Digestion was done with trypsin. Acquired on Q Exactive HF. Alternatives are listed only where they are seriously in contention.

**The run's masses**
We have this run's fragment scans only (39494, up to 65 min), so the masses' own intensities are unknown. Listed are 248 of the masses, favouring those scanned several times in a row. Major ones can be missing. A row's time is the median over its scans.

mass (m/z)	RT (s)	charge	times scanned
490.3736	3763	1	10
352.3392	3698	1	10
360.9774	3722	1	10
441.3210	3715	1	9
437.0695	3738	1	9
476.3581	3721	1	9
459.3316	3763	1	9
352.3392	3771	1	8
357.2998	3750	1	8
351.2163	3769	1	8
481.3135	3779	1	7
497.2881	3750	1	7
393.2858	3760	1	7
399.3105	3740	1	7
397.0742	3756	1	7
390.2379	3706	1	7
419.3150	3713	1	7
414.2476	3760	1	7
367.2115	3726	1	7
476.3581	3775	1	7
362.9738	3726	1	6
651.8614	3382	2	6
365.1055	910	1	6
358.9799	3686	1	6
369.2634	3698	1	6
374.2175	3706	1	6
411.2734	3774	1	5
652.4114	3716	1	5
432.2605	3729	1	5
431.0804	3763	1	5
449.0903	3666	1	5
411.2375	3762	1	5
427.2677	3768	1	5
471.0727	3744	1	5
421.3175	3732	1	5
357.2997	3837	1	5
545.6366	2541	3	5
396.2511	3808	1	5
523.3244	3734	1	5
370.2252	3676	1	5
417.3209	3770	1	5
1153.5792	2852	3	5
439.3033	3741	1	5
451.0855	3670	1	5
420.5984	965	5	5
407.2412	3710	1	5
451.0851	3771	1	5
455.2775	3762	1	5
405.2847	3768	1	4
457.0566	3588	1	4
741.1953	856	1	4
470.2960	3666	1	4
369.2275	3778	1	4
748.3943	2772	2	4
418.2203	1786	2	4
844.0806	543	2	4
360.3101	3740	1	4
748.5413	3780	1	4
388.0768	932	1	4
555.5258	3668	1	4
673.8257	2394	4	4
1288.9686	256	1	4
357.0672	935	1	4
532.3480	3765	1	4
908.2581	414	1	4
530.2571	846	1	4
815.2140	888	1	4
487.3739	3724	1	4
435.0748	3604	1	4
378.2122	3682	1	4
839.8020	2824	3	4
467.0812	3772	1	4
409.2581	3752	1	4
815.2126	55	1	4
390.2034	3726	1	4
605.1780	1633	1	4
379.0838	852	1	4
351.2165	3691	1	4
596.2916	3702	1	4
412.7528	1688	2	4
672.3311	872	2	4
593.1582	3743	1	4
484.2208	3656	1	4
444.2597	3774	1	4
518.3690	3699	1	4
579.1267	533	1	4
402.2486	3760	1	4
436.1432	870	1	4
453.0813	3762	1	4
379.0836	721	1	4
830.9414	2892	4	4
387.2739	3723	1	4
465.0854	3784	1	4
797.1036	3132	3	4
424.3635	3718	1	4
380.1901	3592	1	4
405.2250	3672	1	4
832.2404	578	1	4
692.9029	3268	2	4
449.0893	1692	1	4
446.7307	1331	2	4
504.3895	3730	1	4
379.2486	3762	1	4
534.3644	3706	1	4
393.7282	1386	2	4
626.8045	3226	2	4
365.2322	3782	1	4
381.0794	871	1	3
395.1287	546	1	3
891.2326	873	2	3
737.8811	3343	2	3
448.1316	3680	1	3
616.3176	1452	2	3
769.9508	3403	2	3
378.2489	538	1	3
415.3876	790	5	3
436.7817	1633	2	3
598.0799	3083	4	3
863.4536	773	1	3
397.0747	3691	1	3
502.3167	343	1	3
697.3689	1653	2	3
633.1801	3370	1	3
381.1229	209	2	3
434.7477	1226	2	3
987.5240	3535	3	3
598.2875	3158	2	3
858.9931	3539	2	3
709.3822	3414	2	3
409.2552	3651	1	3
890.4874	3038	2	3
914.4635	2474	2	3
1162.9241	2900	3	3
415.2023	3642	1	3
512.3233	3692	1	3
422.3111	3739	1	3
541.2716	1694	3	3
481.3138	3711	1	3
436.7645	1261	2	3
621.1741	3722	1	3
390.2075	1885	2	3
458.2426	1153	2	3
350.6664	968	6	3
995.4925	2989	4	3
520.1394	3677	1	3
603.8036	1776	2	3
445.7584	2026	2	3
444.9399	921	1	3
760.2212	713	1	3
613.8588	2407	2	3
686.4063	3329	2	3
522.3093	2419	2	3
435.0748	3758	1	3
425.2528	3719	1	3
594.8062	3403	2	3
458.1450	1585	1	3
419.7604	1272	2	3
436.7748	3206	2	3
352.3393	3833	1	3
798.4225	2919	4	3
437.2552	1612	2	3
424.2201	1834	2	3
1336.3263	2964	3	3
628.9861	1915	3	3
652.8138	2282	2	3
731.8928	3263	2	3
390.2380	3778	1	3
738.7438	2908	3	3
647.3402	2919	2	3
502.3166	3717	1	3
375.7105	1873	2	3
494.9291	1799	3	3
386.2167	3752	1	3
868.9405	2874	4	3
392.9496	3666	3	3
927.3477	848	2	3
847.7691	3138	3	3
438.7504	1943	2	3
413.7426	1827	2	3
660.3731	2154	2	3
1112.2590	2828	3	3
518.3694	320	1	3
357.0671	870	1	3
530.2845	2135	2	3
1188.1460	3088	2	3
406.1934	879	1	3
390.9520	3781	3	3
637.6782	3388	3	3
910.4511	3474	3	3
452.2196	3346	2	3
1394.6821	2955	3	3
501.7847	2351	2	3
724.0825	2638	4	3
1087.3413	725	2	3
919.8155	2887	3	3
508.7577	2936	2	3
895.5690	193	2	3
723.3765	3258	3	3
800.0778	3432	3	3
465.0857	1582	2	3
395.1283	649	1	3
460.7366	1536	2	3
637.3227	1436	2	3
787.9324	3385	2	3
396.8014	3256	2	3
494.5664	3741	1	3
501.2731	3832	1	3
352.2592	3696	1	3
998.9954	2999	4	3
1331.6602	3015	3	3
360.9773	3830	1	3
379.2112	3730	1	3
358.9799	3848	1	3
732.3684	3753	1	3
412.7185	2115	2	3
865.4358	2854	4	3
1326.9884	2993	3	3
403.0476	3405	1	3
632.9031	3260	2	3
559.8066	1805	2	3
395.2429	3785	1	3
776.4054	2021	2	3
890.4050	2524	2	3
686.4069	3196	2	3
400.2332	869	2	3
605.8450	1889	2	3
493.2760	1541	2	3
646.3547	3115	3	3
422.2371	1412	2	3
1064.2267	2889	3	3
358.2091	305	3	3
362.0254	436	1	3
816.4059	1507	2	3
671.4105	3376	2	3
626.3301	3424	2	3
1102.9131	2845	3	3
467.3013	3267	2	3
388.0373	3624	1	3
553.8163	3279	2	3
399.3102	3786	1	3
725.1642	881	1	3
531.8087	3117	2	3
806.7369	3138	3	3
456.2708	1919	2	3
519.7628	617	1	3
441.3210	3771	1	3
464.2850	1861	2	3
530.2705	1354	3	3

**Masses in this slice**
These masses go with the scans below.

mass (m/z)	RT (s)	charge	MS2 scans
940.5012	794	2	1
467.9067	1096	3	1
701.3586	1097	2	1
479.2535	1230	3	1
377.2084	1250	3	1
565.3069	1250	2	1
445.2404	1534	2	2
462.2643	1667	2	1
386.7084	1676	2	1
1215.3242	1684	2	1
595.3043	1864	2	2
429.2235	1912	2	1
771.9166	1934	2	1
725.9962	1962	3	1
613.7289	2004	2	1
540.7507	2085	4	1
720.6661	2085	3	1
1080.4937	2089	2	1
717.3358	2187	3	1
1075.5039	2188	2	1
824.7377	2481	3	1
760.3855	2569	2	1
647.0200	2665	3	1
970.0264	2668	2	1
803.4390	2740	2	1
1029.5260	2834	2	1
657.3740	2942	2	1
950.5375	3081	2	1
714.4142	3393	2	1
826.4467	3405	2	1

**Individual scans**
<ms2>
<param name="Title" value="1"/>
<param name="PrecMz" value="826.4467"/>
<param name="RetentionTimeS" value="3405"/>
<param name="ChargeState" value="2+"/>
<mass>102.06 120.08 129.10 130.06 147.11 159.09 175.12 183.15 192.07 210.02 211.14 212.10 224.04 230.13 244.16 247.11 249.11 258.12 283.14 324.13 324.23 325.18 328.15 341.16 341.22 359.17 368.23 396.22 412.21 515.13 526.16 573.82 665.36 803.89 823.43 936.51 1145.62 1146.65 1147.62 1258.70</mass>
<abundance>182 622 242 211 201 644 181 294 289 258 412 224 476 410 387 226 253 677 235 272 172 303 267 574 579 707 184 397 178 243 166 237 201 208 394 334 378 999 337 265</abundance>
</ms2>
Identified fragments: 147.11 y(1) +K | 665.36 y(5) | 823.43 y(7) +SA | 412.21 y(7) 2+ | 936.51 y(8) +L | 1146.65 y(10) +PL | 573.82 y(10) 2+ | 258.12 b(2) +WA | 359.17 b(3) +T | 129.10 y(1)-H2O | 341.16 b(3)-H2O | 230.13 a(2) | 183.15 int PL-CO | 211.14 int PL | 324.23 int PLL | 120.08 immonium F | 159.09 immonium W
Suggested sequence: WATFPLLSANIYQK (confidence 99%)

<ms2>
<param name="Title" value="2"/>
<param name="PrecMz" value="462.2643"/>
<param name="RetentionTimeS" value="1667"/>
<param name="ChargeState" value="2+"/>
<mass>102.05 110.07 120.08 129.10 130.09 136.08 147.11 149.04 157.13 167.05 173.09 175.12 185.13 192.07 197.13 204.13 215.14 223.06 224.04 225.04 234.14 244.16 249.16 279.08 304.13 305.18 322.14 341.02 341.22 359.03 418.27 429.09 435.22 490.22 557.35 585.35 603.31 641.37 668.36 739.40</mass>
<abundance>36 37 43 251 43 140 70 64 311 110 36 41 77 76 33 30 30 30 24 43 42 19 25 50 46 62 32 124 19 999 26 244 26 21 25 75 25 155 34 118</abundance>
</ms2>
Identified fragments: 147.11 y(1) +K | 234.14 y(2) +S | 305.18 y(3) +A | 418.27 y(4) +I | 668.36 y(6) +SY | 739.40 y(7) +A | 185.13 b(2) +AI | 129.10 y(1)-H2O | 130.09 y(1)-NH3 | 157.13 a(2) | 304.13 int ASY-H2O | 322.14 int ASY | 435.22 int IASY | 136.08 immonium Y
Suggested sequence: AIASYIASK (confidence 99%)

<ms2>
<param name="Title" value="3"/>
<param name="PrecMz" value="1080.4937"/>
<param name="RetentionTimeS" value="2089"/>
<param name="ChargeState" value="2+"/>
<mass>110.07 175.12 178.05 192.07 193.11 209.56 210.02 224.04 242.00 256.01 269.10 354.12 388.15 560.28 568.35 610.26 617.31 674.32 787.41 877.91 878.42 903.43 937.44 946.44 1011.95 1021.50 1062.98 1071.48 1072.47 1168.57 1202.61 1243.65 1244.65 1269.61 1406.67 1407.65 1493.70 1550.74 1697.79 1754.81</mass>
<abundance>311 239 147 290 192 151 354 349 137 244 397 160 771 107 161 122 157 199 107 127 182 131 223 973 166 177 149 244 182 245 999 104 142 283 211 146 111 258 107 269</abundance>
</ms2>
Identified fragments: 175.12 y(1) +R | 560.28 y(5) | 674.32 y(6) +N | 787.41 y(7) +I | 1021.50 y(9) +SF | 1168.57 y(10) +F | 1269.61 y(11) +T | 1406.67 y(12) +H | 1493.70 y(13) +S | 1550.74 y(14) +G | 1697.79 y(15) +F | 1754.81 y(16) +G | 877.91 y(16) 2+ | 946.44 y(17) 2+ +H | 1011.95 y(18) 2+ +M | 269.10 b(2) +HM | 610.26 b(5) +HGF | 937.44 y(17)-H2O 2+ | 388.15 b(3)-H2O | 1071.48 precursor-H2O 2+ | 110.07 immonium H | 878.42 y(16) 2+ iso1
Suggested sequence: HMHGFGSHTFSFINAANER (confidence 99%)

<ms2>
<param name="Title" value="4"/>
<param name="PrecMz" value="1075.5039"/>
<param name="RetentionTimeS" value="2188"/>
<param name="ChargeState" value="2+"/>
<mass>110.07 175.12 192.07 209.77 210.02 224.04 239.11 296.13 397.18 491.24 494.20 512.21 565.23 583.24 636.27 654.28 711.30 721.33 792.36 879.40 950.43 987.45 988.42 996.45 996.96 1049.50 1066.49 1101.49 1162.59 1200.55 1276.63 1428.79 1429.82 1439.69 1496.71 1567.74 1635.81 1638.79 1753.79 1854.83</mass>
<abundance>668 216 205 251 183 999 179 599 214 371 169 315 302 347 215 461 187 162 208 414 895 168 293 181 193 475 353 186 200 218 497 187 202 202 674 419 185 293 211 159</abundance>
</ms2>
Identified fragments: 175.12 y(1) +R | 491.24 y(4) +GQM | 721.33 y(6) +TE | 792.36 y(7) +A | 879.40 y(8) +S | 950.43 y(9) +A | 1049.50 y(10) +V | 1162.59 y(11) +L | 1276.63 y(12) +N | 1439.69 y(13) +Y | 1496.71 y(14) +G | 1567.74 y(15) +A | 1638.79 y(16) +A | 1753.79 y(17) +D | 996.45 y(19) 2+ +HT | 296.13 b(3) +TGH | 397.18 b(4) +T | 512.21 b(5) +D | 583.24 b(6) +A | 654.28 b(7) +A | 711.30 b(8) +G | 988.42 b(10) +YN | 1101.49 b(11) +L | 1200.55 b(12) +V | 987.45 y(19)-H2O 2+ | 494.20 b(5)-H2O | 565.23 b(6)-H2O | 636.27 b(7)-H2O | 1066.49 precursor-H2O 2+ | 239.11 int HT | 110.07 immonium H
Suggested sequence: TGHTDAAGYNLVASATEGQMR (confidence 99%)

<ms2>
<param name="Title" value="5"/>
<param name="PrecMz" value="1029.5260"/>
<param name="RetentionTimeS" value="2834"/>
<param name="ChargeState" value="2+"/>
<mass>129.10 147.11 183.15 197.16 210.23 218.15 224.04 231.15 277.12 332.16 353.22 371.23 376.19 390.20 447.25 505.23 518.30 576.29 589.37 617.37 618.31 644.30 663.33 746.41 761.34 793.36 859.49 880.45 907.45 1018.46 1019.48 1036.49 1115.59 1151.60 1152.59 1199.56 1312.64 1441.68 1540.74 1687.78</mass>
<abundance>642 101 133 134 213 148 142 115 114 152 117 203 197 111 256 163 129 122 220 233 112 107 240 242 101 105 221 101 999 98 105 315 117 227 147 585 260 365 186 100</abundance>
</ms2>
Identified fragments: 147.11 y(1) +K | 218.15 y(2) +A | 447.25 y(4) +TQ | 576.29 y(5) +E | 663.33 y(6) +S | 907.45 y(8) +PF | 1036.49 y(9) +E | 1199.56 y(10) +Y | 1312.64 y(11) +I | 1441.68 y(12) +E | 1540.74 y(13) +V | 371.23 b(3) +KIE | 518.30 b(4) +F | 617.37 b(5) +V | 746.41 b(6) +E | 859.49 b(7) +I | 1151.60 b(9) +YE | 129.10 y(1)-H2O | 1019.48 y(9)-NH3 | 353.22 b(3)-H2O | 589.37 a(5) | 277.12 int EF | 332.16 int PFS | 376.19 int EFV | 390.20 int IEF | 505.23 int EFVE
Suggested sequence: KIEFVEIYEPFSETQAK (confidence 99%)

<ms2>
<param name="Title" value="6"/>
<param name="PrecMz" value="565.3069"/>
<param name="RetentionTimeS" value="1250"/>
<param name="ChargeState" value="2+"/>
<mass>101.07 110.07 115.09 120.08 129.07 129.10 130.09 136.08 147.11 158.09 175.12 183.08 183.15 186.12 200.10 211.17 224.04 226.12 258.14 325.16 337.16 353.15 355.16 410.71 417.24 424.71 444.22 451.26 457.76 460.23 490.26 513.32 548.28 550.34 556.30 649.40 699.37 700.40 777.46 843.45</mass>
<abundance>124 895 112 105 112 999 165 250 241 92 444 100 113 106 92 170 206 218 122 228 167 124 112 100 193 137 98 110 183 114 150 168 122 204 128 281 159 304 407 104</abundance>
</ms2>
Identified fragments: 175.12 y(1) +R | 451.26 y(3) +IY | 550.34 y(4) +V | 649.40 y(5) +V | 777.46 y(6) +Q | 457.76 y(7) 2+ +H | 353.15 b(4) | 158.09 y(1)-NH3 | 325.16 a(4) | 556.30 precursor-H2O 2+ | 101.07 immonium Q | 110.07 immonium H | 136.08 immonium Y
Suggested sequence: ASGHQVVIYR (confidence 99%)

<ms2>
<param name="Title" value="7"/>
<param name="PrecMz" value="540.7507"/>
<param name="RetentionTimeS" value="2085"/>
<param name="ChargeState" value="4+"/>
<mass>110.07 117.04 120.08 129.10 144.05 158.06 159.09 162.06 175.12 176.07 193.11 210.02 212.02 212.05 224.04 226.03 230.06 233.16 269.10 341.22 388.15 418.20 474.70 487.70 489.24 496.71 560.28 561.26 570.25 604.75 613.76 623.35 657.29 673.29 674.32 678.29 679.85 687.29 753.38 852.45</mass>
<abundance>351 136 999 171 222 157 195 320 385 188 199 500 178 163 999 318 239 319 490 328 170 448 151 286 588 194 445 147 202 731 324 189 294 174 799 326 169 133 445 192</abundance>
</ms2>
The same neutral mass as scan 3, in a different charge state and at about the same time. Shared peaks include scan 3's b(2), y(1), y(5) and y(6).
Identified fragments: 175.12 y(1) +R | 418.20 y(3) +NE | 489.24 y(4) +A | 560.28 y(5) +A | 674.32 y(6) +N | 269.10 b(2) +HM | 496.71 b(9) 2+ | 613.76 b(11) 2+ +FS | 687.29 b(12) 2+ +F | 657.29 y(6)-NH3 | 388.15 b(3)-H2O | 487.70 b(9)-H2O 2+ | 604.75 b(11)-H2O 2+ | 678.29 b(12)-H2O 2+ | 110.07 immonium H | 120.08 immonium F
Suggested sequence: HMHGFGSHTFSFINAANER (confidence 99%)

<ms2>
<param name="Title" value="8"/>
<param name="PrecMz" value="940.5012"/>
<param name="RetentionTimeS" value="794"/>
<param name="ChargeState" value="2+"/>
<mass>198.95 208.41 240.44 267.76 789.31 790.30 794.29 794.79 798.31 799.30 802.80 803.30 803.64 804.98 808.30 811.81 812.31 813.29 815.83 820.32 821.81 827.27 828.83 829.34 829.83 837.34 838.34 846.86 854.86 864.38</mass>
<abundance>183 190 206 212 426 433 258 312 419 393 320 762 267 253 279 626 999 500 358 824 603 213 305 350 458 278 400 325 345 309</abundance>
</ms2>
Identified fragments: -
Suggested sequence: unidentified

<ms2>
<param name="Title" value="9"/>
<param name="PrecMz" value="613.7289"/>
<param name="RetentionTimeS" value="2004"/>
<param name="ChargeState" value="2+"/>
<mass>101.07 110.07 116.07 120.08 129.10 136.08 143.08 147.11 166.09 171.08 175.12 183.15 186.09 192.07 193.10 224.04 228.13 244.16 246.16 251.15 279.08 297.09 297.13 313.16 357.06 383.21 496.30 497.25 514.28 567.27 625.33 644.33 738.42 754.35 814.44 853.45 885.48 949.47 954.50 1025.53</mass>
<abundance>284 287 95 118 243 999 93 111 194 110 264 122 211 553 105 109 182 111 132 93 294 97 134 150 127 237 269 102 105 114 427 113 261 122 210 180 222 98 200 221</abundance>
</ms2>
Identified fragments: -
Suggested sequence: not identified
Seems to contain ions of: VM[Oxidation]IHQPLGGYQGQATDIEIHAR (4+, m/z 613.31): 175.12 y(1) | 246.16 y(2) | 383.21 y(3) | 496.30 y(4) | 738.42 y(6) | 853.45 y(7) | 954.50 y(8) | 1025.53 y(9)

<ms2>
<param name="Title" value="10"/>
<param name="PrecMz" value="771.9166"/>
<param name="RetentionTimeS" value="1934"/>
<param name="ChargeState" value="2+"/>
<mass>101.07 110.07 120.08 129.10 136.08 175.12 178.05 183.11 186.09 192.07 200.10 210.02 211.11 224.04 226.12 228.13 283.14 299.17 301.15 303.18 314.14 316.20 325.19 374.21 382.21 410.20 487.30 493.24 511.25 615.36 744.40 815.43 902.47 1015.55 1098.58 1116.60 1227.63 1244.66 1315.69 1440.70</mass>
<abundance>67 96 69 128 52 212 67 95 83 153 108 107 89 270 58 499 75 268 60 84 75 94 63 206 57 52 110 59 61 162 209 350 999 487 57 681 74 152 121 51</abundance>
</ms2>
Identified fragments: 175.12 y(1) +R | 303.18 y(2) +Q | 374.21 y(3) +A | 487.30 y(4) +I | 615.36 y(5) +Q | 744.40 y(6) +E | 815.43 y(7) +A | 902.47 y(8) +S | 1015.55 y(9) +L | 1116.60 y(10) +T | 1244.66 y(11) +Q | 1315.69 y(12) +A | 228.13 b(2) +LN | 299.17 b(3) +A | 1098.58 y(10)-H2O | 1227.63 y(11)-NH3 | 211.11 b(2)-NH3 | 410.20 b(4)-NH3 | 511.25 b(5)-NH3 | 186.09 int NA | 200.10 int AQ | 283.14 int AQT-H2O | 301.15 int AQT | 314.14 int NAQ | 101.07 immonium Q
Suggested sequence: LNAQTLSAEQIAQR (confidence 99%)

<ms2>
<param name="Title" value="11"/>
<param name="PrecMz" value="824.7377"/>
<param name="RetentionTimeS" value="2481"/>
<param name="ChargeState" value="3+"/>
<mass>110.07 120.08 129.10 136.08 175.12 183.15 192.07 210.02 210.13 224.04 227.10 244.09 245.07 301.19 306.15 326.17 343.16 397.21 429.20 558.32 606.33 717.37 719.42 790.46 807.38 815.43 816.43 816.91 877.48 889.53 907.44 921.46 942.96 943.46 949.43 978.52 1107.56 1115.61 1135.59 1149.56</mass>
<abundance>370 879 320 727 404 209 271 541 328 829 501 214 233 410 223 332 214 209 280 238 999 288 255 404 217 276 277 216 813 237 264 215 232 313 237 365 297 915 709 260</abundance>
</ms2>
Identified fragments: 175.12 y(1) +R | 907.44 y(16) 2+ | 942.96 y(17) 2+ +A | 244.09 b(2) +QD | 343.16 b(3) +V | 110.07 immonium H | 943.46 y(17) 2+ iso1
Suggested sequence: QDVMLAGVIAGHTHDEHWDLAR with an M+1 precursor (confidence 45%); or none of these (confidence 55%)

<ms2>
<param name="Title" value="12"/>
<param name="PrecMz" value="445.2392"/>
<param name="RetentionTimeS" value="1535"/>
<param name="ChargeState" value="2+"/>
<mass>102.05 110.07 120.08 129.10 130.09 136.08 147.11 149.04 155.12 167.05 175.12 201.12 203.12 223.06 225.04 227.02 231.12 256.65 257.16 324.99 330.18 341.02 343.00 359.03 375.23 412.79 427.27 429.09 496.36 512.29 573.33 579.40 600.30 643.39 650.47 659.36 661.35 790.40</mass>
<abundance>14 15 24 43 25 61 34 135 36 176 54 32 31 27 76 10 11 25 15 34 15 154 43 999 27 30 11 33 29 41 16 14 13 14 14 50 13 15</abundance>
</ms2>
Identified fragments: 175.12 y(1) +R | 375.23 y(3) +SL | 512.29 y(4) +H | 256.65 y(4) 2+ | 659.36 y(5) +F | 330.18 y(5) 2+ | 790.40 y(6) +M | 231.12 b(2) +VM | 203.12 a(2) | 110.07 immonium H | 120.08 immonium F
Suggested sequence: VMFHSLR (confidence 90%)

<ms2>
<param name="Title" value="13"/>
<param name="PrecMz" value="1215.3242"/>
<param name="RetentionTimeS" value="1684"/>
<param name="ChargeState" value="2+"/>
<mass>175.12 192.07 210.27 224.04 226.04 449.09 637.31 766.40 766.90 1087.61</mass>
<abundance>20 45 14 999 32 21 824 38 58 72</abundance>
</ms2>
Identified fragments: -
Suggested sequence: unidentified

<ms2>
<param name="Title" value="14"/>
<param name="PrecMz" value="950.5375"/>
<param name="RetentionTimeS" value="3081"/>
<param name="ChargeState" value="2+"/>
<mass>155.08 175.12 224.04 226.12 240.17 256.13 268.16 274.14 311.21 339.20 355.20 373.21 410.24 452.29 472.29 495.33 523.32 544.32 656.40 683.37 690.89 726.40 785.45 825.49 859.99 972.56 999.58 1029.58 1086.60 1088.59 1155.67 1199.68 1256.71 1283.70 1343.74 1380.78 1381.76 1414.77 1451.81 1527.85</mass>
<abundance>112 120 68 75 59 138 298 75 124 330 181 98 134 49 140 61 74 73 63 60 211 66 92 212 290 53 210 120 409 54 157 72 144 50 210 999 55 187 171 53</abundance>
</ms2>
Identified fragments: 175.12 y(1) +R | 544.32 y(5) | 825.49 y(8) +PAI | 972.56 y(9) +F | 1029.58 y(10) +G | 1086.60 y(11) +G | 1199.68 y(12) +I | 1256.71 y(13) +G | 1343.74 y(14) +S | 1414.77 y(15) +A | 1527.85 y(16) +I | 274.14 b(3) +TAT | 373.21 b(4) +V | 155.08 b(2)-H2O | 256.13 b(3)-H2O | 355.20 b(4)-H2O | 683.37 b(8)-H2O
Suggested sequence: TATVIASGIGGFPAIAQAVR (confidence 99%)

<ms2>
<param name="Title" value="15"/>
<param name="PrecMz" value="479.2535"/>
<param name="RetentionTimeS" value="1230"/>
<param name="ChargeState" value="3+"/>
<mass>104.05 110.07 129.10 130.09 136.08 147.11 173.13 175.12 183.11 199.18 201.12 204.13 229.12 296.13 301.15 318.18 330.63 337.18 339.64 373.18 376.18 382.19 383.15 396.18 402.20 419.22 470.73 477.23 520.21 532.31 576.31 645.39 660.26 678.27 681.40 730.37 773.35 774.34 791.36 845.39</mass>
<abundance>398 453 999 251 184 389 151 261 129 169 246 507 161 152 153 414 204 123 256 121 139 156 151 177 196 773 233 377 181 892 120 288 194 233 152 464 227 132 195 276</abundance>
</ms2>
Identified fragments: 147.11 y(1) +K | 204.13 y(2) +G | 318.18 y(3) +N | 419.22 y(4) +T | 532.31 y(5) +I | 645.39 y(6) +I | 383.15 b(3) +MNH | 520.21 b(4) +H | 296.13 b(5) 2+ +A | 678.27 b(6) +S | 339.64 b(6) 2+ | 791.36 b(7) +L | 396.18 b(7) 2+ | 129.10 y(1)-H2O | 130.09 y(1)-NH3 | 301.15 y(3)-NH3 | 402.20 y(4)-NH3 | 330.63 b(6)-H2O 2+ | 773.35 b(7)-H2O | 774.34 b(7)-NH3 | 173.13 int SL-CO | 183.11 int SL-H2O | 201.12 int SL | 104.05 immonium M | 110.07 immonium H
Suggested sequence: MNHHASLIITNGK (confidence 50%); or MNHHASLILTNGK (confidence 50%)
The sequence fits with Ile and with Leu.

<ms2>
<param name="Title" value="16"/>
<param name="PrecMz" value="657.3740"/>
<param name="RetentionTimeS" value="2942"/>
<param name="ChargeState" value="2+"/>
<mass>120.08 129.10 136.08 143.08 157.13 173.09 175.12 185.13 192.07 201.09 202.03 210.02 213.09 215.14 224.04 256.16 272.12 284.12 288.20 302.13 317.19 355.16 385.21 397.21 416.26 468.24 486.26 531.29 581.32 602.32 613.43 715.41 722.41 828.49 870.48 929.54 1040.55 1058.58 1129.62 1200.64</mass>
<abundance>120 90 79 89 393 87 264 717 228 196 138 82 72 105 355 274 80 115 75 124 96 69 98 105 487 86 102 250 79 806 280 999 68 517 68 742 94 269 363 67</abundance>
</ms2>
Identified fragments: 175.12 y(1) +R | 317.19 y(3) +AA | 416.26 y(4) +V | 531.29 y(5) +D | 602.32 y(6) +A | 715.41 y(7) +L | 828.49 y(8) +L | 929.54 y(9) +T | 1058.58 y(10) +E | 1129.62 y(11) +A | 185.13 b(2) +LA | 256.16 b(3) +A | 385.21 b(4) +E | 486.26 b(5) +T | 468.24 b(5)-H2O | 581.32 b(6)-H2O | 157.13 a(2) | 143.08 int AA | 173.09 int AE-CO | 201.09 int AE | 215.14 int TL | 272.12 int AAE | 284.12 int AET-H2O | 302.13 int AET
Suggested sequence: LAAETLLADVAAR (confidence 99%)

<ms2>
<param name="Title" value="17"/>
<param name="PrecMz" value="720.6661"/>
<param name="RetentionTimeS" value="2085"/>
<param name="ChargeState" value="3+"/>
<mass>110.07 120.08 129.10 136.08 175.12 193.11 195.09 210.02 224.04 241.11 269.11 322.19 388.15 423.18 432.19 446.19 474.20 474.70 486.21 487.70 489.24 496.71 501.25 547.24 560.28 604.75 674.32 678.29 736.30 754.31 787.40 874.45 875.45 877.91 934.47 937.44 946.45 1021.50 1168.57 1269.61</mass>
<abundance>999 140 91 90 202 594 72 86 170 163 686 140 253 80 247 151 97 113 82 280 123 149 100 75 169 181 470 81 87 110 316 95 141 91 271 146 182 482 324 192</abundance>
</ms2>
Same neutral mass as scan 7, in a different charge state and at about the same time. Recurring here: scan 7's b(2), b(9) 2+, y(1), y(4), y(5) and y(6).
Identified fragments: 175.12 y(1) +R | 489.24 y(4) +ANE | 560.28 y(5) +A | 674.32 y(6) +N | 787.40 y(7) +I | 934.47 y(8) +F | 1021.50 y(9) +S | 1168.57 y(10) +F | 1269.61 y(11) +T | 877.91 y(16) 2+ | 946.45 y(17) 2+ +H | 269.11 b(2) +HM | 754.31 b(7) | 446.19 b(8) 2+ +H | 496.71 b(9) 2+ +T | 937.44 y(17)-H2O 2+ | 388.15 b(3)-H2O | 736.30 b(7)-H2O | 487.70 b(9)-H2O 2+ | 604.75 b(11)-H2O 2+ | 678.29 b(12)-H2O 2+ | 241.11 a(2) | 195.09 int HG | 110.07 immonium H | 120.08 immonium F
Suggested sequence: HMHGFGSHTFSFINAANER (confidence 99%)

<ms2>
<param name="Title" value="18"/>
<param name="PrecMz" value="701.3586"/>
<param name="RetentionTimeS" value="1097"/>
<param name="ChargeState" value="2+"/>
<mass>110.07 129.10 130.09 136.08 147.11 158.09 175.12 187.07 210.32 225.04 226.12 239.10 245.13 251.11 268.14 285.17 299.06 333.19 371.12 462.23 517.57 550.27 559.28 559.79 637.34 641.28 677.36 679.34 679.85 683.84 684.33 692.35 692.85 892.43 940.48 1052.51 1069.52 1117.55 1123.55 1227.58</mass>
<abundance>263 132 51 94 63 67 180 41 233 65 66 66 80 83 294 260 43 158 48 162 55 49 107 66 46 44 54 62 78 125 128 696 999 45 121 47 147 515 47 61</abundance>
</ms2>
Identified fragments: 175.12 y(1) +R | 333.19 y(3) +AS | 462.23 y(4) +E | 892.43 y(8) | 1117.55 y(10) +PQ | 559.28 y(10) 2+ | 285.17 b(2) +QR | 940.48 b(8) | 1069.52 b(9) +E | 158.09 y(1)-NH3 | 245.13 y(2)-NH3 | 550.27 y(10)-H2O 2+ | 268.14 b(2)-NH3 | 1052.51 b(9)-NH3 | 692.35 precursor-H2O 2+ | 692.85 precursor-NH3 2+ | 226.12 int PQ
Suggested sequence: QRPQTLSEEASR (confidence 90%)

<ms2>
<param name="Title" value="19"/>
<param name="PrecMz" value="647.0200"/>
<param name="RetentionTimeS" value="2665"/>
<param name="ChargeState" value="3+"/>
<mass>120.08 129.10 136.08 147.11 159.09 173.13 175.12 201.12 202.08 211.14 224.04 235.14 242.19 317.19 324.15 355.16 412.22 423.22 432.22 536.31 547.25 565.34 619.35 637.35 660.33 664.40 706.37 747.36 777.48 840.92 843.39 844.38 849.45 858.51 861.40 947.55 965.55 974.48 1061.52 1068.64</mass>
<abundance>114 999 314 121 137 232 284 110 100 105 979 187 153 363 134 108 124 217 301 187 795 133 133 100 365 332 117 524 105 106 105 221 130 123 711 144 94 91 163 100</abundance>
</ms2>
Identified fragments: 175.12 y(1) +R | 317.19 y(3) +AA | 432.22 y(4) +D | 547.25 y(5) +D | 660.33 y(6) +I | 747.36 y(7) +S | 861.40 y(8) +N | 974.48 y(9) +L | 1061.52 y(10) +S | 849.45 y(16) 2+ | 242.19 b(2) +KI | 565.34 b(5) +PPE | 664.40 b(6) +V | 777.48 b(7) +L | 965.55 b(9) +TS | 843.39 y(8)-H2O | 844.38 y(8)-NH3 | 840.92 y(16)-NH3 2+ | 947.55 b(9)-H2O | 173.13 int SL-CO | 201.12 int SL | 202.08 int NS | 211.14 int IP | 324.15 int PPE | 423.22 int PPEV | 536.31 int PPEVL | 637.35 int PPEVLT
Suggested sequence: KIPPEVLTSLNSIDDAAR (confidence 99%)

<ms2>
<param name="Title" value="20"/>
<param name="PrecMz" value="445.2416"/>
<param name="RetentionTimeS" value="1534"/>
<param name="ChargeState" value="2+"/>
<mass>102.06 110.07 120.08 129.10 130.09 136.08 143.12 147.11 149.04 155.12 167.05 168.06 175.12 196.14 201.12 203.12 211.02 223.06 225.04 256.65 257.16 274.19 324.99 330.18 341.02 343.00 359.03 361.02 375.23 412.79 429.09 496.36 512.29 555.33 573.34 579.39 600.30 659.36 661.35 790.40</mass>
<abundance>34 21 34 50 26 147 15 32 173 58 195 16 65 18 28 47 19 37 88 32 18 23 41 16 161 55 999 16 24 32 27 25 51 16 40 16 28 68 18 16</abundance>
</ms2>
The same precursor as scan 12 and at about the same time. Shared peaks include scan 12's y(1), y(3), y(4), y(4) 2+, y(5), y(5) 2+ and y(6).
Identified fragments: 175.12 y(1) +R | 375.23 y(3) +SL | 512.29 y(4) +H | 256.65 y(4) 2+ | 659.36 y(5) +F | 330.18 y(5) 2+ | 790.40 y(6) +M | 203.12 a(2) | 110.07 immonium H | 120.08 immonium F
Suggested sequence: VMFHSLR (confidence 90%)

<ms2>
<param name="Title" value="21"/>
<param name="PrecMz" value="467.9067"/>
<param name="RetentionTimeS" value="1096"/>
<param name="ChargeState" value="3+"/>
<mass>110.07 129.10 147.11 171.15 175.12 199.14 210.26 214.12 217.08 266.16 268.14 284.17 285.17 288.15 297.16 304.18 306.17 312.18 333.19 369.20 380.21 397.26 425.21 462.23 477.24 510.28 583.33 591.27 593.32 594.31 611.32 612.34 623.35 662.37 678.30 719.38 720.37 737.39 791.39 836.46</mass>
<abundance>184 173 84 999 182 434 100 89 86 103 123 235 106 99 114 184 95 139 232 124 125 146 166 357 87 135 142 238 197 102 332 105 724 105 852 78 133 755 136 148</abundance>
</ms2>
Same neutral mass as scan 18, at another charge and at about the same time. Shared peaks include that scan's b(2), y(1), y(3) and y(4).
Identified fragments: 175.12 y(1) +R | 333.19 y(3) +AS | 462.23 y(4) +E | 591.27 y(5) +E | 678.30 y(6) +S | 791.39 y(7) +L | 285.17 b(2) +QR | 510.28 b(4) +PQ | 611.32 b(5) +T | 306.17 b(5) 2+ | 268.14 b(2)-NH3 | 593.32 b(5)-H2O | 297.16 b(5)-H2O 2+ | 583.33 a(5)
Suggested sequence: QRPQTLSEEASR (confidence 99%)

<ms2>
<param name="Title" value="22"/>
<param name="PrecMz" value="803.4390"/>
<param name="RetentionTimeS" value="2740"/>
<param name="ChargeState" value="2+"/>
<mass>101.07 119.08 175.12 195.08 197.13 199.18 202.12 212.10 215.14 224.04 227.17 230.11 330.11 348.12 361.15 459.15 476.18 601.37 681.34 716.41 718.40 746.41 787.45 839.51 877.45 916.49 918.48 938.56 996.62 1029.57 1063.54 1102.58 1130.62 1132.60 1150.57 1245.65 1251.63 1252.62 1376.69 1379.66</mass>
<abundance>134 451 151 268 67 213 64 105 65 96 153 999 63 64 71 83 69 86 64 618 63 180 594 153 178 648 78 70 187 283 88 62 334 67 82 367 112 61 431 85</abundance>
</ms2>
Identified fragments: 175.12 y(1) +R | 746.41 y(8) | 877.45 y(9) +M | 1063.54 y(11) +SV | 1251.63 y(13) +TS | 227.17 b(2) +II | 681.34 y(14)-H2O 2+ | 199.18 a(2) | 101.07 immonium Q
Suggested sequence: IIQTSSVMGLVSSAGR (confidence 90%)
Looks chimeric with: TQMDTLEAPVTLMR (2+, m/z 803.40): 230.11 b(2) | 361.15 b(3) | 476.18 b(4) | 716.41 y(6) | 787.45 y(7) | 916.49 y(8) | 1029.57 y(9) | 1130.62 y(10) | 1245.65 y(11) | 1376.69 y(12)

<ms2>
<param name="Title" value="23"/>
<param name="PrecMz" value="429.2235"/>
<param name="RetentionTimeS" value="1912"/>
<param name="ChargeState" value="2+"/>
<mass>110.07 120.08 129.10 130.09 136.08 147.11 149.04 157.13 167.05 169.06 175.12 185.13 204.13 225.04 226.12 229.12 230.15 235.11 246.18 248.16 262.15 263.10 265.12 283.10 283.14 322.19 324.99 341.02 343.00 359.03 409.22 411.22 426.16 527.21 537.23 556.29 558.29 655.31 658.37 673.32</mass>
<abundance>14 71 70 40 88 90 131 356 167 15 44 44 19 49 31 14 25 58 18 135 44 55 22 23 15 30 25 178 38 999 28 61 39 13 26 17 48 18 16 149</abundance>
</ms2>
Identified fragments: 147.11 y(1) +K | 248.16 y(2) +T | 411.22 y(3) +Y | 558.29 y(4) +F | 673.32 y(5) +D | 185.13 b(2) +AI | 129.10 y(1)-H2O | 130.09 y(1)-NH3 | 230.15 y(2)-H2O | 655.31 y(5)-H2O | 157.13 a(2) | 426.16 int DFY | 527.21 int DFYT | 120.08 immonium F | 136.08 immonium Y
Suggested sequence: AIDFYTK (confidence 99%)

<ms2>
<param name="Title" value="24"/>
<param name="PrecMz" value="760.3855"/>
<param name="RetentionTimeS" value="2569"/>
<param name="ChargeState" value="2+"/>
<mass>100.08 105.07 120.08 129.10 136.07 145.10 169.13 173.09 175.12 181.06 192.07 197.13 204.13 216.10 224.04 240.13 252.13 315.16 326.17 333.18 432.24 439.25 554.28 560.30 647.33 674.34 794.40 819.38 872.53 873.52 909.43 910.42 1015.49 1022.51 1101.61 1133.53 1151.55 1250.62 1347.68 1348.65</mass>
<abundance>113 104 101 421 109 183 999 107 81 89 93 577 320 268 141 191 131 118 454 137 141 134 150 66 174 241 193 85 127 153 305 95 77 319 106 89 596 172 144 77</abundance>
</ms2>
Identified fragments: 204.13 y(2) +KG | 333.18 y(3) +E | 432.24 y(4) +V | 560.30 y(5) +Q | 647.33 y(6) +S | 794.40 y(7) +F | 909.43 y(8) +D | 1022.51 y(9) +L | 1151.55 y(10) +E | 1250.62 y(11) +V | 1347.68 y(12) +P | 674.34 y(12) 2+ | 173.09 b(2) +AT | 315.16 y(3)-H2O | 1133.53 y(10)-H2O | 252.13 b(3)-H2O | 145.10 a(2) | 169.13 int PV-CO | 197.13 int PV | 216.10 int SQ | 326.17 int PVE | 439.25 int PVEL | 554.28 int PVELD | 120.08 immonium F
Suggested sequence: ATPVELDFSQVEKG (confidence 99%)

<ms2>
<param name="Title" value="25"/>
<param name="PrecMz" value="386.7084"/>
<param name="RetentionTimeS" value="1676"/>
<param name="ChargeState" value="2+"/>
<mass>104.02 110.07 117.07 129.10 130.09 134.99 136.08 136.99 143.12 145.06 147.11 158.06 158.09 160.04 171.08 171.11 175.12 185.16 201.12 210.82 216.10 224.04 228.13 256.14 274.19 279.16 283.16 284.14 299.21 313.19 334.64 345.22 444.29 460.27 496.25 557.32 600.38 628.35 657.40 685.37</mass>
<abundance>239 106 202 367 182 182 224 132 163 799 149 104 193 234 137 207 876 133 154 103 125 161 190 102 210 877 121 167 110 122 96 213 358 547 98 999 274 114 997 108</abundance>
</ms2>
Identified fragments: 175.12 y(1) +R | 274.19 y(2) +V | 460.27 y(3) +W | 557.32 y(4) +P | 279.16 y(4) 2+ | 628.35 y(5) +A | 685.37 y(6) +G | 145.06 b(2) +SG | 216.10 b(3) +A | 158.09 y(1)-NH3 | 117.07 a(2) | 284.14 int PW
Suggested sequence: SGAPWVR (confidence 95%)

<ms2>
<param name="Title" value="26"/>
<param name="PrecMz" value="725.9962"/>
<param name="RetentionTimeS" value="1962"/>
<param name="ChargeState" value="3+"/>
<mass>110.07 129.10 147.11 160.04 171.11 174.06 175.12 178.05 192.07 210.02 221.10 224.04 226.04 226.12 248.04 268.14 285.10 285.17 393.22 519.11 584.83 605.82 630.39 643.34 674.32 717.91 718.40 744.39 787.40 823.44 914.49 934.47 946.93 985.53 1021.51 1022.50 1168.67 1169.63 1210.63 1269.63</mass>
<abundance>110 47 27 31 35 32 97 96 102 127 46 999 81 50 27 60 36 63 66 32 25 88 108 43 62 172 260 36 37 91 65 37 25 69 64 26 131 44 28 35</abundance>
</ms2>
Against scan 17, the neutral mass is about 15.99 Da heavier. The peaks in common include scan 17's y(1), y(6), y(7), y(8), y(9) and y(11). Shifted by that mass: that scan's b(2) to 285.10.
Identified fragments: 175.12 y(1) +R | 674.32 y(6) | 787.40 y(7) +I | 934.47 y(8) +F | 1021.51 y(9) +S | 1269.63 y(11) +TF | 285.10 b(2) +HM[Oxidation] | 221.10 b(2)-CH4SO | 110.07 immonium H
Suggested sequence: HM[Oxidation]HGFGSHTFSFINAANER (confidence 90%)

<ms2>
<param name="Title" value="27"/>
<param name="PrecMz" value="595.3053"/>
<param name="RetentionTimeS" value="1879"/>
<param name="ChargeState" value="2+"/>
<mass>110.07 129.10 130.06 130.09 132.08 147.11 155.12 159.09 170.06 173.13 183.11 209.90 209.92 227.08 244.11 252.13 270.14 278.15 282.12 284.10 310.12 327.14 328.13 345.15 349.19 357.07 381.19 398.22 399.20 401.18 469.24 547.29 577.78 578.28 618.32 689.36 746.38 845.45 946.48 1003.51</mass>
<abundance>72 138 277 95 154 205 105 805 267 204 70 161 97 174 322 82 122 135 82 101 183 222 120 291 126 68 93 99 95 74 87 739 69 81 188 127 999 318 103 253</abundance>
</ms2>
Identified fragments: 147.11 y(1) +K | 278.15 y(2) +M | 349.19 y(3) +A | 547.29 y(5) +PT | 618.32 y(6) +A | 689.36 y(7) +A | 746.38 y(8) +G | 845.45 y(9) +V | 1003.51 y(11) +GT | 244.11 b(2) +WG | 345.15 b(3) +T | 129.10 y(1)-H2O | 130.09 y(1)-NH3 | 327.14 b(3)-H2O | 252.13 int APT-H2O | 270.14 int APT | 401.18 int PTAM | 159.09 immonium W
Suggested sequence: WGTVGAAPTAMK (confidence 99%)

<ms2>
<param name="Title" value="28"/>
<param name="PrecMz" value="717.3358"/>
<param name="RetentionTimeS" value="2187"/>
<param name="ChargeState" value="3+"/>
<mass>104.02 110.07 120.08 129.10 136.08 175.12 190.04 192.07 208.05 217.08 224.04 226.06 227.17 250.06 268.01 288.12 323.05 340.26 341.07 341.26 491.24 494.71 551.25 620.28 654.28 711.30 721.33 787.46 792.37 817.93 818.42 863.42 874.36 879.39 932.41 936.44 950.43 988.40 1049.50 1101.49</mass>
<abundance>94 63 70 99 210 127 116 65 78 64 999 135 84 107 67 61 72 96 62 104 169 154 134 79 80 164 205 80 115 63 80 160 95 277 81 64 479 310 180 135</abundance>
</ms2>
The same neutral mass as scan 4, at another charge and at about the same time. Recurring here: scan 4's b(11), y(1), y(4), y(6), y(7), y(8), y(9) and y(10).
Identified fragments: 175.12 y(1) +R | 491.24 y(4) +GQM | 620.28 y(5) +E | 721.33 y(6) +T | 792.37 y(7) +A | 879.39 y(8) +S | 950.43 y(9) +A | 1049.50 y(10) +V | 654.28 b(7) | 711.30 b(8) +G | 874.36 b(9) +Y | 988.40 b(10) +N | 494.71 b(10) 2+ | 1101.49 b(11) +L | 551.25 b(11) 2+ | 932.41 y(9)-H2O | 217.08 int TD | 288.12 int TDA | 110.07 immonium H | 136.08 immonium Y
Suggested sequence: TGHTDAAGYNLVASATEGQMR (confidence 99%)

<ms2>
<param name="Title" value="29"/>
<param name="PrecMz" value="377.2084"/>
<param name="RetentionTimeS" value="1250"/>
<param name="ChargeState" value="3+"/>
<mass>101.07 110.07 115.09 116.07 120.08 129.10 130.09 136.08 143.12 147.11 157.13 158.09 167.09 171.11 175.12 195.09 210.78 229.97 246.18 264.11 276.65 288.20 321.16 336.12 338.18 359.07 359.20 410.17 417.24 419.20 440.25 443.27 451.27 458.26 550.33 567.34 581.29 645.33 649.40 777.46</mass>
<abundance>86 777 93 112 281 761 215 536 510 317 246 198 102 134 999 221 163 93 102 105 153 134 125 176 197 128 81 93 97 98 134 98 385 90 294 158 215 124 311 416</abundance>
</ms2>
The same neutral mass as scan 6, in a different charge state and at about the same time. Recurring here: that scan's y(1), y(3), y(4), y(5) and y(6).
Identified fragments: 175.12 y(1) +R | 338.18 y(2) +Y | 451.27 y(3) +I | 550.33 y(4) +V | 649.40 y(5) +V | 777.46 y(6) +Q | 158.09 y(1)-NH3 | 321.16 y(2)-NH3 | 167.09 int GH-CO | 195.09 int GH | 410.17 int SGHQ | 101.07 immonium Q | 110.07 immonium H | 136.08 immonium Y
Suggested sequence: ASGHQVVIYR (confidence 99%)

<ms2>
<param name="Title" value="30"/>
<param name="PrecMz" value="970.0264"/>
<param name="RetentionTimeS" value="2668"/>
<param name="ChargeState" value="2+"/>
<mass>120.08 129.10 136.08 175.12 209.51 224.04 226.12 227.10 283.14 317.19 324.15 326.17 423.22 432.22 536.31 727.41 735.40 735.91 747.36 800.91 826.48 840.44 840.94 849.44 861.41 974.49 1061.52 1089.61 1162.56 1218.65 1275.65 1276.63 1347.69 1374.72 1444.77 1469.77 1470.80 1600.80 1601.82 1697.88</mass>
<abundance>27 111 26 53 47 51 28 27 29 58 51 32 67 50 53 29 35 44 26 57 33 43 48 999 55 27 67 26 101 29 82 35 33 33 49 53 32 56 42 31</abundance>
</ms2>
The same neutral mass as scan 19, at another charge and at about the same time. The peaks in common include scan 19's y(1), y(3), y(4), y(7), y(8), y(9), y(10) and y(16) 2+.
Identified fragments: 175.12 y(1) +R | 317.19 y(3) +AA | 432.22 y(4) +D | 747.36 y(7) +SID | 861.41 y(8) +N | 974.49 y(9) +L | 1061.52 y(10) +S | 1162.56 y(11) +T | 1275.65 y(12) +L | 1374.72 y(13) +V | 1600.80 y(15) +PE | 800.91 y(15) 2+ | 1697.88 y(16) +P | 849.44 y(16) 2+ | 227.10 int PE | 324.15 int PPE | 326.17 int PEV | 423.22 int PPEV | 536.31 int PPEVL
Suggested sequence: KIPPEVLTSLNSIDDAAR (confidence 99%)

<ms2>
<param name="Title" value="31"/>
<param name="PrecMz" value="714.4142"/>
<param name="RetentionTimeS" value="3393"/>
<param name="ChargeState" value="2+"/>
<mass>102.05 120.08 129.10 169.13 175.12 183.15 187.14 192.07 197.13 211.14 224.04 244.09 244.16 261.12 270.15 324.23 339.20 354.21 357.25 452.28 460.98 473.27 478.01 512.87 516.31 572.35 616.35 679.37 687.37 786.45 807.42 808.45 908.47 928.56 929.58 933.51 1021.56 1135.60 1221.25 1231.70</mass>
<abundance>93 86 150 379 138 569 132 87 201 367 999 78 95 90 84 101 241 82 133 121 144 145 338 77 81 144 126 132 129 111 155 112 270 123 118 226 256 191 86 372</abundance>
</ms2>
Identified fragments: -
Suggested sequence: unassigned

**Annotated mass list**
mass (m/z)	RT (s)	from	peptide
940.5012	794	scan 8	unlabelled
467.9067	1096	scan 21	QRPQTLSEEASR
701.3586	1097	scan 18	QRPQTLSEEASR
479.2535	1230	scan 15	MNHHASLIITNGK (I or L uncertain)
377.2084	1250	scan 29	ASGHQVVIYR
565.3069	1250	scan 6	ASGHQVVIYR
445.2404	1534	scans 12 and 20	VMFHSLR
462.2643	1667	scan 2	AIASYIASK
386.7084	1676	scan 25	SGAPWVR
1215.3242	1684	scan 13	unlabelled
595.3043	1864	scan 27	WGTVGAAPTAMK
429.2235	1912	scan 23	AIDFYTK
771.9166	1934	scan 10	LNAQTLSAEQIAQR
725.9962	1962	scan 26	HM[Oxidation]HGFGSHTFSFINAANER
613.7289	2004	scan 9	unlabelled
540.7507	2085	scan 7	HMHGFGSHTFSFINAANER
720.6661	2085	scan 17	HMHGFGSHTFSFINAANER
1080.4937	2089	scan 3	HMHGFGSHTFSFINAANER
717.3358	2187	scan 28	TGHTDAAGYNLVASATEGQMR
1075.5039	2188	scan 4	TGHTDAAGYNLVASATEGQMR
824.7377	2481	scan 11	QDVMLAGVIAGHTHDEHWDLAR with an M+1 precursor (only a guess)
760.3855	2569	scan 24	ATPVELDFSQVEKG
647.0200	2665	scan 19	KIPPEVLTSLNSIDDAAR
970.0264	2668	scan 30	KIPPEVLTSLNSIDDAAR
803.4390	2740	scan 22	IIQTSSVMGLVSSAGR
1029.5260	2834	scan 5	KIEFVEIYEPFSETQAK
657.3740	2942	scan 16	LAAETLLADVAAR
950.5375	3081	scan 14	TATVIASGIGGFPAIAQAVR
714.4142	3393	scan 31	unlabelled
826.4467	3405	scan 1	WATFPLLSANIYQK